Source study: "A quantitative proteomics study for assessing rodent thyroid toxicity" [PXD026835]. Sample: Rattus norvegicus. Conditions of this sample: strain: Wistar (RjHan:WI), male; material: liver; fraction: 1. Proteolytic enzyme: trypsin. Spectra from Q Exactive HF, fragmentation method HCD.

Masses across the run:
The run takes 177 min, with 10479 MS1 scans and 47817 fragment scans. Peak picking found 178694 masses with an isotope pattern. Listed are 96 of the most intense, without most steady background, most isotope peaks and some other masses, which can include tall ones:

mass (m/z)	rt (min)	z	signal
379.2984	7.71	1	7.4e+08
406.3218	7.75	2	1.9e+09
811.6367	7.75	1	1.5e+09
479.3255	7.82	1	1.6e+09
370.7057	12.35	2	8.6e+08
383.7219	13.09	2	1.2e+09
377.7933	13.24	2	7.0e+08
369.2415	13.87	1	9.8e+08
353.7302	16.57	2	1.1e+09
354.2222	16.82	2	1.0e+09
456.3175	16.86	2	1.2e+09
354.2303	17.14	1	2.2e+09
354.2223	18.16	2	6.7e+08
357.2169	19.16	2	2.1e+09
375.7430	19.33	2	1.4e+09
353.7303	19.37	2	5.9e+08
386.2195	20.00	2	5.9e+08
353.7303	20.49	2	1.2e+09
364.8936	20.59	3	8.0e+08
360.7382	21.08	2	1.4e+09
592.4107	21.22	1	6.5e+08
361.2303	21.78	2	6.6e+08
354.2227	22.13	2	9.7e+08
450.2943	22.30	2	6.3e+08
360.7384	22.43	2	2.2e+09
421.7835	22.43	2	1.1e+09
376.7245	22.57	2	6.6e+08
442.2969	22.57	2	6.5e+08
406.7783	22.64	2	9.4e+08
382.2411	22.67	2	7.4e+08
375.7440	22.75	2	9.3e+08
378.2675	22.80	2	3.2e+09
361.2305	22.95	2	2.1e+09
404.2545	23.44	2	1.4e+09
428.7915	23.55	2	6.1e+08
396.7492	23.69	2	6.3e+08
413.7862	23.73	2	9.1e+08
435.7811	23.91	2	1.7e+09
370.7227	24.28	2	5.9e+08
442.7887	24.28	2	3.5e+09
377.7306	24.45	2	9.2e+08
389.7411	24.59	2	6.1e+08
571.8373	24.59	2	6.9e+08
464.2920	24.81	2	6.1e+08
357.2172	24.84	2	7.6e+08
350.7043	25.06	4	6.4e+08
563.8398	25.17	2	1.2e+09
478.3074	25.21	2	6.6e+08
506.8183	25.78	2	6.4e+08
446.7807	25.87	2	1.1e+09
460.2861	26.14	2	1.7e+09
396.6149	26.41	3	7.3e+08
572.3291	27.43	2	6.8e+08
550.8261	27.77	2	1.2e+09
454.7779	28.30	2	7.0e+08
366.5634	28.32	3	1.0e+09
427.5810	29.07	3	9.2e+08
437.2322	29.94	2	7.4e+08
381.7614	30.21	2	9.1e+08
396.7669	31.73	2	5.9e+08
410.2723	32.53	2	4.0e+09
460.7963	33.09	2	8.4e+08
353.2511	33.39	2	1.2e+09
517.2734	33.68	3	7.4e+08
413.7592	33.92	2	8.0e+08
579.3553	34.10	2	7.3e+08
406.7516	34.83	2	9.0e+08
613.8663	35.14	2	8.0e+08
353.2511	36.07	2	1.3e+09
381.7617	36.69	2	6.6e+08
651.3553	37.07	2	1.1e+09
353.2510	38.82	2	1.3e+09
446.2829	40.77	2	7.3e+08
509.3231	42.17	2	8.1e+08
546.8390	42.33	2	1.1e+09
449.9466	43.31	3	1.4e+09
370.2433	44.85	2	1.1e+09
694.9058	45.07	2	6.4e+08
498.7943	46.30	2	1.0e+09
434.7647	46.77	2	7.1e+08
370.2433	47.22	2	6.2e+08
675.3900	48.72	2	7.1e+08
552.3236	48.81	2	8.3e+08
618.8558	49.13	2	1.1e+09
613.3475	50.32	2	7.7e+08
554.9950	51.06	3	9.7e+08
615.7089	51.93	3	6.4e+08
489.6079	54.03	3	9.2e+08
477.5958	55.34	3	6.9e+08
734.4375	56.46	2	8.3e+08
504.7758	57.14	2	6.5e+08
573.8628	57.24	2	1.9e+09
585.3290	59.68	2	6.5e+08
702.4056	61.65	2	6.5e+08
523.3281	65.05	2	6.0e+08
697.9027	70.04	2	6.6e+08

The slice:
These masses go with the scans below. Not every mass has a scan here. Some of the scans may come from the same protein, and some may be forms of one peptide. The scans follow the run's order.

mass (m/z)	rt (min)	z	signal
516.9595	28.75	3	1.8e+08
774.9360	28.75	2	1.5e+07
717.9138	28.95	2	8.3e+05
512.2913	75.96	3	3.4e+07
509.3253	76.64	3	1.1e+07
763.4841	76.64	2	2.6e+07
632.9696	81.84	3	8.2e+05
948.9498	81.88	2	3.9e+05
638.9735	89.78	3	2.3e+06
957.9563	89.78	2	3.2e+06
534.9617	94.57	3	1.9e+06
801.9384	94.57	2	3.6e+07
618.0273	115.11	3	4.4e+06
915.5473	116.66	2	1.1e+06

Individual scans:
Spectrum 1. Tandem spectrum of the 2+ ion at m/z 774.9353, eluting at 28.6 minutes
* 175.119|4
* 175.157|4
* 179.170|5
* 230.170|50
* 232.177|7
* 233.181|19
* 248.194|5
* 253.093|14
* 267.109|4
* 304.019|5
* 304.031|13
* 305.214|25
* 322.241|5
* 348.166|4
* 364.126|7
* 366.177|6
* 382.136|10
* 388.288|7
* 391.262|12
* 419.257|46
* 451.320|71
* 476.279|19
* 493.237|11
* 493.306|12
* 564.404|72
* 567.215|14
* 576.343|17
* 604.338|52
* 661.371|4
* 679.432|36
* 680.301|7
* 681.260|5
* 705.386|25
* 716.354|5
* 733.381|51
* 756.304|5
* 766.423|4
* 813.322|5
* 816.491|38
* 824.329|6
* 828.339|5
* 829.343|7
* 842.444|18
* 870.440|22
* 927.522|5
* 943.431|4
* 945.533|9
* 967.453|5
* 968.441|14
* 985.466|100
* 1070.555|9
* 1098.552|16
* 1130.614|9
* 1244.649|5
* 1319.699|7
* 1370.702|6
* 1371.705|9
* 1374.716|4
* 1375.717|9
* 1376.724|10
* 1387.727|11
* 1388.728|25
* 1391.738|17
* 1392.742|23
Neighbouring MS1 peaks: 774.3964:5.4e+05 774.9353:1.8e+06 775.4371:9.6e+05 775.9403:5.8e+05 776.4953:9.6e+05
Top hit: [+304.2071]-NGQEHDIK[+304.2071] (99%)
Peak annotations: internal HD 253.093, internal EH 267.109, cleaved tag 305.214, internal EHD-H2O 364.126, internal HDI 366.177, internal EHD 382.136, a1+ 391.262, b1+ 419.257, y1+ 451.320, b2+ 476.279, b6++ 493.237, y2+ 564.404, a3+ 576.343, b3+ 604.338, y3+ 679.432, a4+ 705.386, b4-NH3+ 716.354, b4+ 733.381, prec-NH3++ 766.423, y4+ 816.491, a5+ 842.444, b5+ 870.440, y5-H2O+ 927.522, y5+ 945.533, b6-H2O+ 967.453, b6-NH3+ 968.441, b6+ 985.466, a7+ 1070.555, b7+ 1098.552, y7+ 1130.614

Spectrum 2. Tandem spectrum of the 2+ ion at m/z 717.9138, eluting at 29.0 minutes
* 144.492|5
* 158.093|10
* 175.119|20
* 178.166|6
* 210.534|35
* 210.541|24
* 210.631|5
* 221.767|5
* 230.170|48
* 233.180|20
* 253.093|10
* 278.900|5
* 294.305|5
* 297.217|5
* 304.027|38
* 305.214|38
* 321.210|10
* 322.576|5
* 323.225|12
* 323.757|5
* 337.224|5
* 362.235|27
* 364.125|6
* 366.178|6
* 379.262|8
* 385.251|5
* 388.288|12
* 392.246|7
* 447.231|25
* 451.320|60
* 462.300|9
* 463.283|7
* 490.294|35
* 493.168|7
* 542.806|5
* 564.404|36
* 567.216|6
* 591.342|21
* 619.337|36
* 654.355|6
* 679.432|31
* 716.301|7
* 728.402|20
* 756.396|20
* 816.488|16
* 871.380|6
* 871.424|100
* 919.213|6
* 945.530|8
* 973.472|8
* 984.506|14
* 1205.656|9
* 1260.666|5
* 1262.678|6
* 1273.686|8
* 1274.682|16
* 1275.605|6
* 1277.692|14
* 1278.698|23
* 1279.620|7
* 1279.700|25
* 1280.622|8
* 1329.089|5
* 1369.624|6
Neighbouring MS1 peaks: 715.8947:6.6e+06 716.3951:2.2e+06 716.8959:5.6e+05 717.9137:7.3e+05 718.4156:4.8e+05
Relative to scan 1, this peptide measures about 114.04 Da lighter. Recurring here: scan 1's y1+, y2+, y3+, y4+ and y5+. Moved by the same mass: that scan's b2+ to 362.235 (b1+ here), b3+ to 490.294 (b2+ here), b4+ to 619.337 (b3+ here), b5+ to 756.396 (b4+ here), b6+ to 871.424 (b5+ here).
Top hit: [+304.2071]-GQEHDIK[+304.2071] (99%)
Peak annotations: internal HD 253.093, cleaved tag 305.214, b1+ 362.235, internal HDI 366.178, y1+ 451.320, a2+ 462.300, b2+ 490.294, y2+ 564.404, a3+ 591.342, b3+ 619.337, y3+ 679.432, a4+ 728.402, b4+ 756.396, y4+ 816.488, b5+ 871.424, y5+ 945.530, b6+ 984.506

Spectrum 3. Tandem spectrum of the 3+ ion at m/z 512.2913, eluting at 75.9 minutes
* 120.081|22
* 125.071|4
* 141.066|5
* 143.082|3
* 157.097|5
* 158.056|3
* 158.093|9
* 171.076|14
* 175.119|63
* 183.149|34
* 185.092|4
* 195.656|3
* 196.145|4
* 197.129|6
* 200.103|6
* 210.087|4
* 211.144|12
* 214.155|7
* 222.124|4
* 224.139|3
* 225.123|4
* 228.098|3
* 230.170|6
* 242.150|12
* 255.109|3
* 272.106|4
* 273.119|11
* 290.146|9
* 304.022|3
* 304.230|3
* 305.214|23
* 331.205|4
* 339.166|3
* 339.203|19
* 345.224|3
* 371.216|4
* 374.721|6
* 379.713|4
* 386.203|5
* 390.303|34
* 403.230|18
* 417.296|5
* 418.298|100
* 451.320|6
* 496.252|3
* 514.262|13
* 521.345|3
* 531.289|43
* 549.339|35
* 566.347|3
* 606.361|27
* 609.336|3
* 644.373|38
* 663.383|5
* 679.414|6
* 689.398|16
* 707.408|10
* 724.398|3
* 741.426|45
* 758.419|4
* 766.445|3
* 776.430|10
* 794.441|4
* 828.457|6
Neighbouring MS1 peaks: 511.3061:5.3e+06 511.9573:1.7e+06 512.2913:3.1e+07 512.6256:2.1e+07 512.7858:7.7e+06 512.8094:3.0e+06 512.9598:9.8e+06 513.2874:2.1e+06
Top hit: [+304.2071]-IMGTSPLQIDR (99%)
Peak annotations: internal SP-CO 157.097, y1-NH3+ 158.093, y1+ 175.119, internal PL-CO 183.149, internal SP 185.092, internal PL 211.144, internal LQ-CO 214.155, internal LQ 242.150, y2-NH3+ 273.119, y2+ 290.146, cleaved tag 305.214, internal PLQ 339.203, y6++ 371.216, y3-NH3+ 386.203, a1+ 390.303, y3+ 403.230, b1+ 418.298, y4-NH3+ 514.262, a2+ 521.345, y4+ 531.289, b2+ 549.339, b3+ 606.361, y5+ 644.373, a4+ 679.414, b4-H2O+ 689.398, b4+ 707.408, y6-NH3+ 724.398, y6+ 741.426, a5+ 766.445, b5-H2O+ 776.430, b5+ 794.441, y7+ 828.457

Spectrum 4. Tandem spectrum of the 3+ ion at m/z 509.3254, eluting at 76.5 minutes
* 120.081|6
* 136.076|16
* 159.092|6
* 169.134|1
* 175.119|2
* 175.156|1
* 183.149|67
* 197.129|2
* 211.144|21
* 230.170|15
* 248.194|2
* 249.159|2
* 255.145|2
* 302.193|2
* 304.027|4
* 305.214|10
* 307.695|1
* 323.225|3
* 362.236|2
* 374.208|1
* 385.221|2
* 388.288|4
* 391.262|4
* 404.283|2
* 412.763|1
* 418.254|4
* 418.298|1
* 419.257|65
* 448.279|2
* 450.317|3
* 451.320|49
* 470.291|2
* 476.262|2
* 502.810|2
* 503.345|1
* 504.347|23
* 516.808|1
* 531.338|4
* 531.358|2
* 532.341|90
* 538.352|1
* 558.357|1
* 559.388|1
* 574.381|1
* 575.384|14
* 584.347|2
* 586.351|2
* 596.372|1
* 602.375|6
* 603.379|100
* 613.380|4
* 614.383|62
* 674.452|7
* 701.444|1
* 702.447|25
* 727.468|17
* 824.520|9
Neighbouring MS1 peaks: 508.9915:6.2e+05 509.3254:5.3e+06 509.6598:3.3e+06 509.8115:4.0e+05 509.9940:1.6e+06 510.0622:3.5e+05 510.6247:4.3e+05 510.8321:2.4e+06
Top hit: [+304.2071]-NLAVPLYK[+304.2071] (99%)
Peak annotations: imm Y 136.076, internal VP-CO 169.134, internal PL-CO 183.149, internal VP 197.129, internal PL 211.144, cleaved tag 305.214, y2++ 307.695, internal PLY 374.208, a1+ 391.262, y4++ 412.763, b1+ 419.257, y1+ 451.320, a2+ 504.347, b2+ 532.341, a3+ 575.384, b3-NH3+ 586.351, y2-H2O+ 596.372, b3+ 603.379, y2+ 614.383, a4+ 674.452, b4+ 702.447, y3+ 727.468, y4+ 824.520

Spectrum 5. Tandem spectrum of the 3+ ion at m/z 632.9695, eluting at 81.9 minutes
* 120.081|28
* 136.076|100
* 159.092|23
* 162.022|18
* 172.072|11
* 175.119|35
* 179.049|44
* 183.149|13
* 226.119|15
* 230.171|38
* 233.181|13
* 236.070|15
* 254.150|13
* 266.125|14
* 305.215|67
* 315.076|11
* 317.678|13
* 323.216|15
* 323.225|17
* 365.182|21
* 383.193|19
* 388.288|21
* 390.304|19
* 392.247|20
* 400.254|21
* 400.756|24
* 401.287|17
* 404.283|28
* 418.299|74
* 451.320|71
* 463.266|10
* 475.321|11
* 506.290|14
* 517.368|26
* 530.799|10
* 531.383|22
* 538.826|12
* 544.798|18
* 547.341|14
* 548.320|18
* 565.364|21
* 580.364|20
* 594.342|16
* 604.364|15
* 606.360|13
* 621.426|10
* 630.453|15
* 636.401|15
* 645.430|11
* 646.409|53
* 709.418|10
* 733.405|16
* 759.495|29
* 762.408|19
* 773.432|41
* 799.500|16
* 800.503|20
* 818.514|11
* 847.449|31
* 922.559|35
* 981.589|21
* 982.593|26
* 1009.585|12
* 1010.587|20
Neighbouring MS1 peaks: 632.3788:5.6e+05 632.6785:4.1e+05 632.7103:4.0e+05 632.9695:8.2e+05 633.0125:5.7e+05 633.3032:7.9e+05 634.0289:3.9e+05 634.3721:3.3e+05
Top hit: [+304.2071]-ILDIYHQEAC[+57.0215]NGC[+57.0215] (99%)
Peak annotations: imm Y 136.076, y1+ 179.049, y2+ 236.070, cleaved tag 305.215, a1+ 390.304, b1+ 418.299, b2+ 531.383, b7++ 594.342, b3+ 646.409, b4+ 759.495, b5+ 922.559

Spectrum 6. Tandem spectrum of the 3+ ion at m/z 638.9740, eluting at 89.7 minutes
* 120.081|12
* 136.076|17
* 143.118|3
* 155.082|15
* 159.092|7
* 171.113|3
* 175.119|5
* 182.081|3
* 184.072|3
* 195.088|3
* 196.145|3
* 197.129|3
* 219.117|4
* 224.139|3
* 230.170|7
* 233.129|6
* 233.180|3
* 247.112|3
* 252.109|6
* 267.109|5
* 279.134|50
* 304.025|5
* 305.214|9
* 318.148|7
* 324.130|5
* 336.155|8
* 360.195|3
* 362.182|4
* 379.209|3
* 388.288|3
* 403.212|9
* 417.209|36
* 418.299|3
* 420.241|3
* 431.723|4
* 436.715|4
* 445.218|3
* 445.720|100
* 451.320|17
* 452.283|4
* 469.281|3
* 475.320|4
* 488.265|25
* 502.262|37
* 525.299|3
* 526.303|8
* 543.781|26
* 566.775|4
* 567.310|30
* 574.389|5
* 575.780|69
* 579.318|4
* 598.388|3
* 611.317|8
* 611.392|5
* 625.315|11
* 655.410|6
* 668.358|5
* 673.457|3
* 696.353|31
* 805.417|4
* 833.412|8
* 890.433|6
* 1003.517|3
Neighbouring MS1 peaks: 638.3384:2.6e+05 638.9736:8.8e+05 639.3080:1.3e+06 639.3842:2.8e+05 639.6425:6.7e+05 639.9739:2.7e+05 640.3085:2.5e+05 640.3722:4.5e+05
Top hit: [+304.2071]-FDEHGIM[+15.9949]VLGC[+57.0215]GPY (99%)
Peak annotations: imm F 120.081, imm Y 136.076, internal GI-CO 143.118, internal GP 155.082, internal GI 171.113, y1+ 182.081, internal HG 195.088, internal M[+15.9949]V-CO 219.117, internal M[+15.9949]V 247.112, internal EH 267.109, y2+ 279.134, cleaved tag 305.214, internal GIM[+15.9949] 318.148, internal EHG 324.130, y3+ 336.155, internal IM[+15.9949]V 360.195, b4++ 417.209, b5-H2O++ 436.715, b5++ 445.720, b1+ 452.283, b6++ 502.262, b7-H2O++ 566.775, b2+ 567.310, b7++ 575.780, b8++ 625.315, a3+ 668.358, b3+ 696.353, a4+ 805.417, b4+ 833.412, b5+ 890.433, b6+ 1003.517

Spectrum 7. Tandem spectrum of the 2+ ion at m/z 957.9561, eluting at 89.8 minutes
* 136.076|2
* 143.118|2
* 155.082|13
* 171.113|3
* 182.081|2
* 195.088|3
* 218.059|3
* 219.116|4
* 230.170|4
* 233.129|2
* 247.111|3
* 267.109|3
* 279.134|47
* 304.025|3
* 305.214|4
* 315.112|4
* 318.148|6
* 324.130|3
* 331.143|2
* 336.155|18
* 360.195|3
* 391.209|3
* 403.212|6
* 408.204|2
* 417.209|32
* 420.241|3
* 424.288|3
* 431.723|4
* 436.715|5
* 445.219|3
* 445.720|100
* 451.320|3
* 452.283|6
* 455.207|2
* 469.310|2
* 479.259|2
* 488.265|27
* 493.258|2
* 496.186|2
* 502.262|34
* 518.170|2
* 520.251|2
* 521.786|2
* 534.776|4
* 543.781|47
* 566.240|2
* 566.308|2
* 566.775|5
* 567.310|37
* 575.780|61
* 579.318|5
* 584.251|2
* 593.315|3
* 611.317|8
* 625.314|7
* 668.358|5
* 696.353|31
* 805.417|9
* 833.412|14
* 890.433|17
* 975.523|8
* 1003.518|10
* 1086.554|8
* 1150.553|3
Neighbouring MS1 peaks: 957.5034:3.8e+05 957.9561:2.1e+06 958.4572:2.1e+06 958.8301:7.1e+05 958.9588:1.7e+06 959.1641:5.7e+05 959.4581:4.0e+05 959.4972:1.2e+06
The same neutral mass as scan 6, at another charge and at about the same time. Recurring here: scan 6's b4+, b5+, b6+, b7++, b8++, y1+, y2+ and y3+.
Top hit: [+304.2071]-FDEHGIM[+15.9949]VLGC[+57.0215]GPY (99%)
Peak annotations: imm Y 136.076, internal GI-CO 143.118, internal GP 155.082, internal GI 171.113, y1+ 182.081, internal HG 195.088, internal GC[+57.0215] 218.059, internal M[+15.9949]V-CO 219.116, internal M[+15.9949]V 247.111, internal EH 267.109, y2+ 279.134, cleaved tag 305.214, internal C[+57.0215]GP 315.112, internal GIM[+15.9949] 318.148, internal EHG 324.130, internal LGC[+57.0215] 331.143, y3+ 336.155, internal IM[+15.9949]V 360.195, a1+ 424.288, b1+ 452.283, internal HGIM[+15.9949] 455.207, y4+ 496.186, b7-H2O++ 566.775, b2+ 567.310, b7++ 575.780, b8++ 625.314, a3+ 668.358, b3+ 696.353, a4+ 805.417, b4+ 833.412, b5+ 890.433, a6+ 975.523, b6+ 1003.518, b7-CH4SO+ 1086.554, b7+ 1150.553

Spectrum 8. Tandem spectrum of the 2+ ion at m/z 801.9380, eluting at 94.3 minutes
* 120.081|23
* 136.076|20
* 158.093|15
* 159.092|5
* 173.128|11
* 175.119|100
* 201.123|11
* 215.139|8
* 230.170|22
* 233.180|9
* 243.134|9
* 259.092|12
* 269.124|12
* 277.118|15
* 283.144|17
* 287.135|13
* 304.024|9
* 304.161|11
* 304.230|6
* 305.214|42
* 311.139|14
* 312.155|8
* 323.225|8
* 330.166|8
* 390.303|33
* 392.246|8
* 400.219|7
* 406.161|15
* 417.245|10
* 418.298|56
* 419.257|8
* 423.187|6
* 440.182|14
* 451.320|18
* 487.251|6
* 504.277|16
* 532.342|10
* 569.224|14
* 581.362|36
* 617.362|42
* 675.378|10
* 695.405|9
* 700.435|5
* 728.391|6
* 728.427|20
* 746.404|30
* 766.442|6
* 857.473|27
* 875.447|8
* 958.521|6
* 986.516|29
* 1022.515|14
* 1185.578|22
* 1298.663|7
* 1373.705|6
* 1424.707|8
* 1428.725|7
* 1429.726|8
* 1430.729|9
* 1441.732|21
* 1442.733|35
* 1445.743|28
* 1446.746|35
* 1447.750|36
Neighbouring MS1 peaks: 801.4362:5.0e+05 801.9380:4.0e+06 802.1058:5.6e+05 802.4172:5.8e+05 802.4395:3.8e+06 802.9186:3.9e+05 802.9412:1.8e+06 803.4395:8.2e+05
Top hit: [+304.2071]-LYFEELSLER (99%)
Peak annotations: imm F 120.081, imm Y 136.076, y1-NH3+ 158.093, internal LS-CO 173.128, y1+ 175.119, internal LS 201.123, internal EL-CO 215.139, internal EL 243.134, internal EE 259.092, internal FE 277.118, internal YF-CO 283.144, y2-NH3+ 287.135, y2+ 304.161, cleaved tag 305.214, internal YF 311.139, internal ELS-H2O 312.155, internal ELS 330.166, a1+ 390.303, y3-NH3+ 400.219, internal FEE 406.161, y3+ 417.245, b1+ 418.298, internal YFE 440.182, y4-NH3+ 487.251, y4+ 504.277, internal YFEE 569.224, b2+ 581.362, y5+ 617.362, a3+ 700.435, y6-H2O+ 728.391, b3+ 728.427, y6+ 746.404, b4+ 857.473, y7+ 875.447, a5+ 958.521, b5+ 986.516, y8+ 1022.515, y9+ 1185.578

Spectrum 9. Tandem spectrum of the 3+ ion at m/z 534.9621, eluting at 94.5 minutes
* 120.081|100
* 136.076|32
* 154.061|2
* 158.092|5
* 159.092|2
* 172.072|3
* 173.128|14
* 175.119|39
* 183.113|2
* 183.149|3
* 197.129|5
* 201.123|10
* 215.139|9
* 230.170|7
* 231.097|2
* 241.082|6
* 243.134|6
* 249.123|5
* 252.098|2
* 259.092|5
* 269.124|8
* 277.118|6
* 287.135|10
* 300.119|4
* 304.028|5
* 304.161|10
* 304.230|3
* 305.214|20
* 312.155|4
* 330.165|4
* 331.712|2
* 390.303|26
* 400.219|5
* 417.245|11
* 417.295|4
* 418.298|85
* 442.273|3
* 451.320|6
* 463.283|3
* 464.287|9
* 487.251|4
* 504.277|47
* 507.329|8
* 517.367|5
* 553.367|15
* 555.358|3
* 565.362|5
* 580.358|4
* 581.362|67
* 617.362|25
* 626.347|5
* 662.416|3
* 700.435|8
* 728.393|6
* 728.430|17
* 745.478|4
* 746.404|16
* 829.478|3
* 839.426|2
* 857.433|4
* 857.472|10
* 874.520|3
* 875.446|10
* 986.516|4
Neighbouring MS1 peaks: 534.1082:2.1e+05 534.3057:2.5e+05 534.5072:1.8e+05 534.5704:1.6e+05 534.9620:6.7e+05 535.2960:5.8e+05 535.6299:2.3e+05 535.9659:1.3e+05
Same neutral mass as scan 8, at another charge and at about the same time. The peaks in common include that scan's b5+, y1+, y2+, y3+, y4+, y5+, y6+ and y7+.
Top hit: [+304.2071]-LYFEELSLER (99%)
Peak annotations: imm F 120.081, imm Y 136.076, y1-NH3+ 158.092, internal LS-CO 173.128, y1+ 175.119, internal LS-H2O 183.113, internal LS 201.123, internal EL-CO 215.139, internal EE-CO 231.097, internal EE-H2O 241.082, internal EL 243.134, internal FE-CO 249.123, internal EE 259.092, internal FE 277.118, y2-NH3+ 287.135, y2+ 304.161, cleaved tag 305.214, internal ELS-H2O 312.155, internal ELS 330.165, a1+ 390.303, y3-NH3+ 400.219, y3+ 417.245, b1+ 418.298, y4-NH3+ 487.251, y4+ 504.277, a2+ 553.367, b2+ 581.362, y5+ 617.362, a3+ 700.435, y6-H2O+ 728.393, b3+ 728.430, y6+ 746.404, a4+ 829.478, y7-H2O+ 857.433, b4+ 857.472, y7+ 875.446, b5+ 986.516

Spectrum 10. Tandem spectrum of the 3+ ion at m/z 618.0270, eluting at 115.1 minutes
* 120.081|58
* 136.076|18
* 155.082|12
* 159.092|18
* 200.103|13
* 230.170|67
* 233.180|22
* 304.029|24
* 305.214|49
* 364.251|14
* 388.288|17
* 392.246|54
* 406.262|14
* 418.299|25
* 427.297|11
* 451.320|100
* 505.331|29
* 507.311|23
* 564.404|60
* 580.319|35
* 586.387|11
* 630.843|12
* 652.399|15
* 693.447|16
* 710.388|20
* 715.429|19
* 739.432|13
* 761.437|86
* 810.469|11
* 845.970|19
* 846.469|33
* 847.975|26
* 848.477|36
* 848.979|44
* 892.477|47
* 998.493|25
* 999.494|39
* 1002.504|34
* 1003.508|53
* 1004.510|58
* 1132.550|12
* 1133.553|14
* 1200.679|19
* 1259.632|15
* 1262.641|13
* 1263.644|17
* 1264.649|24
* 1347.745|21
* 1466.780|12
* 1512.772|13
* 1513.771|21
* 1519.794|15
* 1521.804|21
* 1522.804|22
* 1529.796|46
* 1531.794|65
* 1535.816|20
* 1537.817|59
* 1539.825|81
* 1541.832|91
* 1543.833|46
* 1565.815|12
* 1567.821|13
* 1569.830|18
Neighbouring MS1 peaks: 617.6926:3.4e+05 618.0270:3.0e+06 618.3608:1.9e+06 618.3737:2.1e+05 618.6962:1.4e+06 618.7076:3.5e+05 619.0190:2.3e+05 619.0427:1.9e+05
Top hit: [+304.2071]-SIFSAVLDELK[+304.2071] and a sodium ion in place of a proton (+21.982 Da), position not fixed by the fragments (90%)
Peak annotations: imm F 120.081, cleaved tag 305.214, a1+ 364.251, b1+ 392.246, y1+ 451.320, b2+ 505.331, y2+ 564.404, b3+ 652.399, y3+ 693.447, b4+ 739.432, b5+ 810.469, y8+ 1200.679, y9+ 1347.745

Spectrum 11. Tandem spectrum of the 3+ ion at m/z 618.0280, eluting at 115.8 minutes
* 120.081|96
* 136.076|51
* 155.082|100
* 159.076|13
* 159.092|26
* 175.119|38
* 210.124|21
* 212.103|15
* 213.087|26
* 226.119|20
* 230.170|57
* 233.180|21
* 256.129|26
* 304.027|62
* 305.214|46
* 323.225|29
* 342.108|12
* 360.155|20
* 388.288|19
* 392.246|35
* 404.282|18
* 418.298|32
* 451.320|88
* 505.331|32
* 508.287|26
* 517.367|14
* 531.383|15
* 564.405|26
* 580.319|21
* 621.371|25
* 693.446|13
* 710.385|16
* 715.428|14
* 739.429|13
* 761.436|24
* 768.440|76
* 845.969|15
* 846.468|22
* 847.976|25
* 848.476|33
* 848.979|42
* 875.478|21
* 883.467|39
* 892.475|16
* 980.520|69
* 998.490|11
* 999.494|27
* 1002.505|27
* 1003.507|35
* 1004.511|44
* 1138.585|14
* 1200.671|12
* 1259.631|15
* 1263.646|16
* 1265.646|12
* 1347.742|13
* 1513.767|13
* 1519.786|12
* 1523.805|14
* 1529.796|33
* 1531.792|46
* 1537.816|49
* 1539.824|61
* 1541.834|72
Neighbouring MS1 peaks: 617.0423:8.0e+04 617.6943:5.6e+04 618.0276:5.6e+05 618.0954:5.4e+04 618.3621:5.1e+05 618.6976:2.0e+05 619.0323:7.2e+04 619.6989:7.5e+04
The same precursor as scan 10. The peaks in common include scan 10's b1+, b2+, b4+, y1+, y2+, y3+, y8+ and y9+.
Top hit: [+304.2071]-SIFSAVLDELK[+304.2071] with a sodium ion in place of a proton (+21.982 Da) (unlocalised) (75%) / something unlisted (25%)
Peak annotations: imm F 120.081, cleaved tag 305.214, b1+ 392.246, y1+ 451.320, b2+ 505.331, y2+ 564.405, y3+ 693.446, b4+ 739.429, y8+ 1200.671, y9+ 1347.742

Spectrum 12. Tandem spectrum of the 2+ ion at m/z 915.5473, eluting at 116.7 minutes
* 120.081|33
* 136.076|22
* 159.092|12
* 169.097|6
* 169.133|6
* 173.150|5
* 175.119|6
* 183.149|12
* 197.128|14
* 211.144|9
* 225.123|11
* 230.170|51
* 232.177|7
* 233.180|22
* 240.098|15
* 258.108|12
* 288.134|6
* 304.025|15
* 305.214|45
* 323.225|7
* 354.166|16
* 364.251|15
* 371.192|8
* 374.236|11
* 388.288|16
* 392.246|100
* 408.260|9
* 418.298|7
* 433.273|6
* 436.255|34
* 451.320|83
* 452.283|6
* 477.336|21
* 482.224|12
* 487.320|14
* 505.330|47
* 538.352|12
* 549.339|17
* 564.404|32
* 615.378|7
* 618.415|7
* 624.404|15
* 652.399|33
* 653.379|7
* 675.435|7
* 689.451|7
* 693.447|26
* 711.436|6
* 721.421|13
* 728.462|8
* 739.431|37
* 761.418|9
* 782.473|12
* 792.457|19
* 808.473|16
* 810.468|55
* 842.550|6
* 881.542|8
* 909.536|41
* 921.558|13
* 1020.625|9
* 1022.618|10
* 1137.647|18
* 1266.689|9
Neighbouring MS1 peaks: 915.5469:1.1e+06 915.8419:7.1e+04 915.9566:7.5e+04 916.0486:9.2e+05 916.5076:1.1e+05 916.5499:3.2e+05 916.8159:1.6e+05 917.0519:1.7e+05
Compared with scan 10, the neutral mass is about 21.98 Da lighter. Shared peaks include that scan's b1+, b2+, b3+, b4+, b5+, y1+, y2+ and y3+.
Top hit: [+304.2071]-SIFSAVLDELK[+304.2071] (99%)
Peak annotations: imm F 120.081, cleaved tag 305.214, a1+ 364.251, b1+ 392.246, y1+ 451.320, a2+ 477.336, b2-H2O+ 487.320, b2+ 505.330, y2+ 564.404, a3+ 624.404, b3+ 652.399, y3-H2O+ 675.435, y3+ 693.447, a4+ 711.436, b4-H2O+ 721.421, b4+ 739.431, a5+ 782.473, b5-H2O+ 792.457, y4+ 808.473, b5+ 810.468, a6+ 881.542, b6+ 909.536, y5+ 921.558, y6+ 1020.625, b7+ 1022.618, b8+ 1137.647, b9+ 1266.689

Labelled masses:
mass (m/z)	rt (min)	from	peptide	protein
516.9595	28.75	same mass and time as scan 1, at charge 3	[+304.2071]-NGQEHDIK[+304.2071]	Cps1
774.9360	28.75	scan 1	[+304.2071]-NGQEHDIK[+304.2071]	Cps1
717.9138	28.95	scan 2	[+304.2071]-GQEHDIK[+304.2071]	Cps1
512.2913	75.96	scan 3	[+304.2071]-IMGTSPLQIDR	Cps1
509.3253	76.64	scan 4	[+304.2071]-NLAVPLYK[+304.2071]	Cps1
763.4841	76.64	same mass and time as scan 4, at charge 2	[+304.2071]-NLAVPLYK[+304.2071]	Cps1
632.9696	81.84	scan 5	[+304.2071]-ILDIYHQEAC[+57.0215]NGC[+57.0215]	Cps1
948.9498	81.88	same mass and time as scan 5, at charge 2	[+304.2071]-ILDIYHQEAC[+57.0215]NGC[+57.0215]	Cps1
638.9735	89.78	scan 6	[+304.2071]-FDEHGIM[+15.9949]VLGC[+57.0215]GPY	Cps1
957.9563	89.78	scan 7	[+304.2071]-FDEHGIM[+15.9949]VLGC[+57.0215]GPY	Cps1
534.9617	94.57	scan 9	[+304.2071]-LYFEELSLER	Cps1
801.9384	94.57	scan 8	[+304.2071]-LYFEELSLER	Cps1
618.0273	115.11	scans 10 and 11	[+304.2071]-SIFSAVLDELK[+304.2071] and a sodium ion in place of a proton (+21.982 Da), position not fixed by the fragments	Cps1
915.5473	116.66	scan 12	[+304.2071]-SIFSAVLDELK[+304.2071]	Cps1

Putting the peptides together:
- Scans 1, 2, 3, 4, 5, 6, 7, 8, 9, 10 and 12: 8 peptides of Carbamoyl-phosphate synthase [ammonia], mitochondrial (Cps1, P07756). These scans cover residues 963-984, 1030-1052, 1063-1070, 1075-1085 and 1090-1100 of its 1500 residues. Scan 11 may belong here too.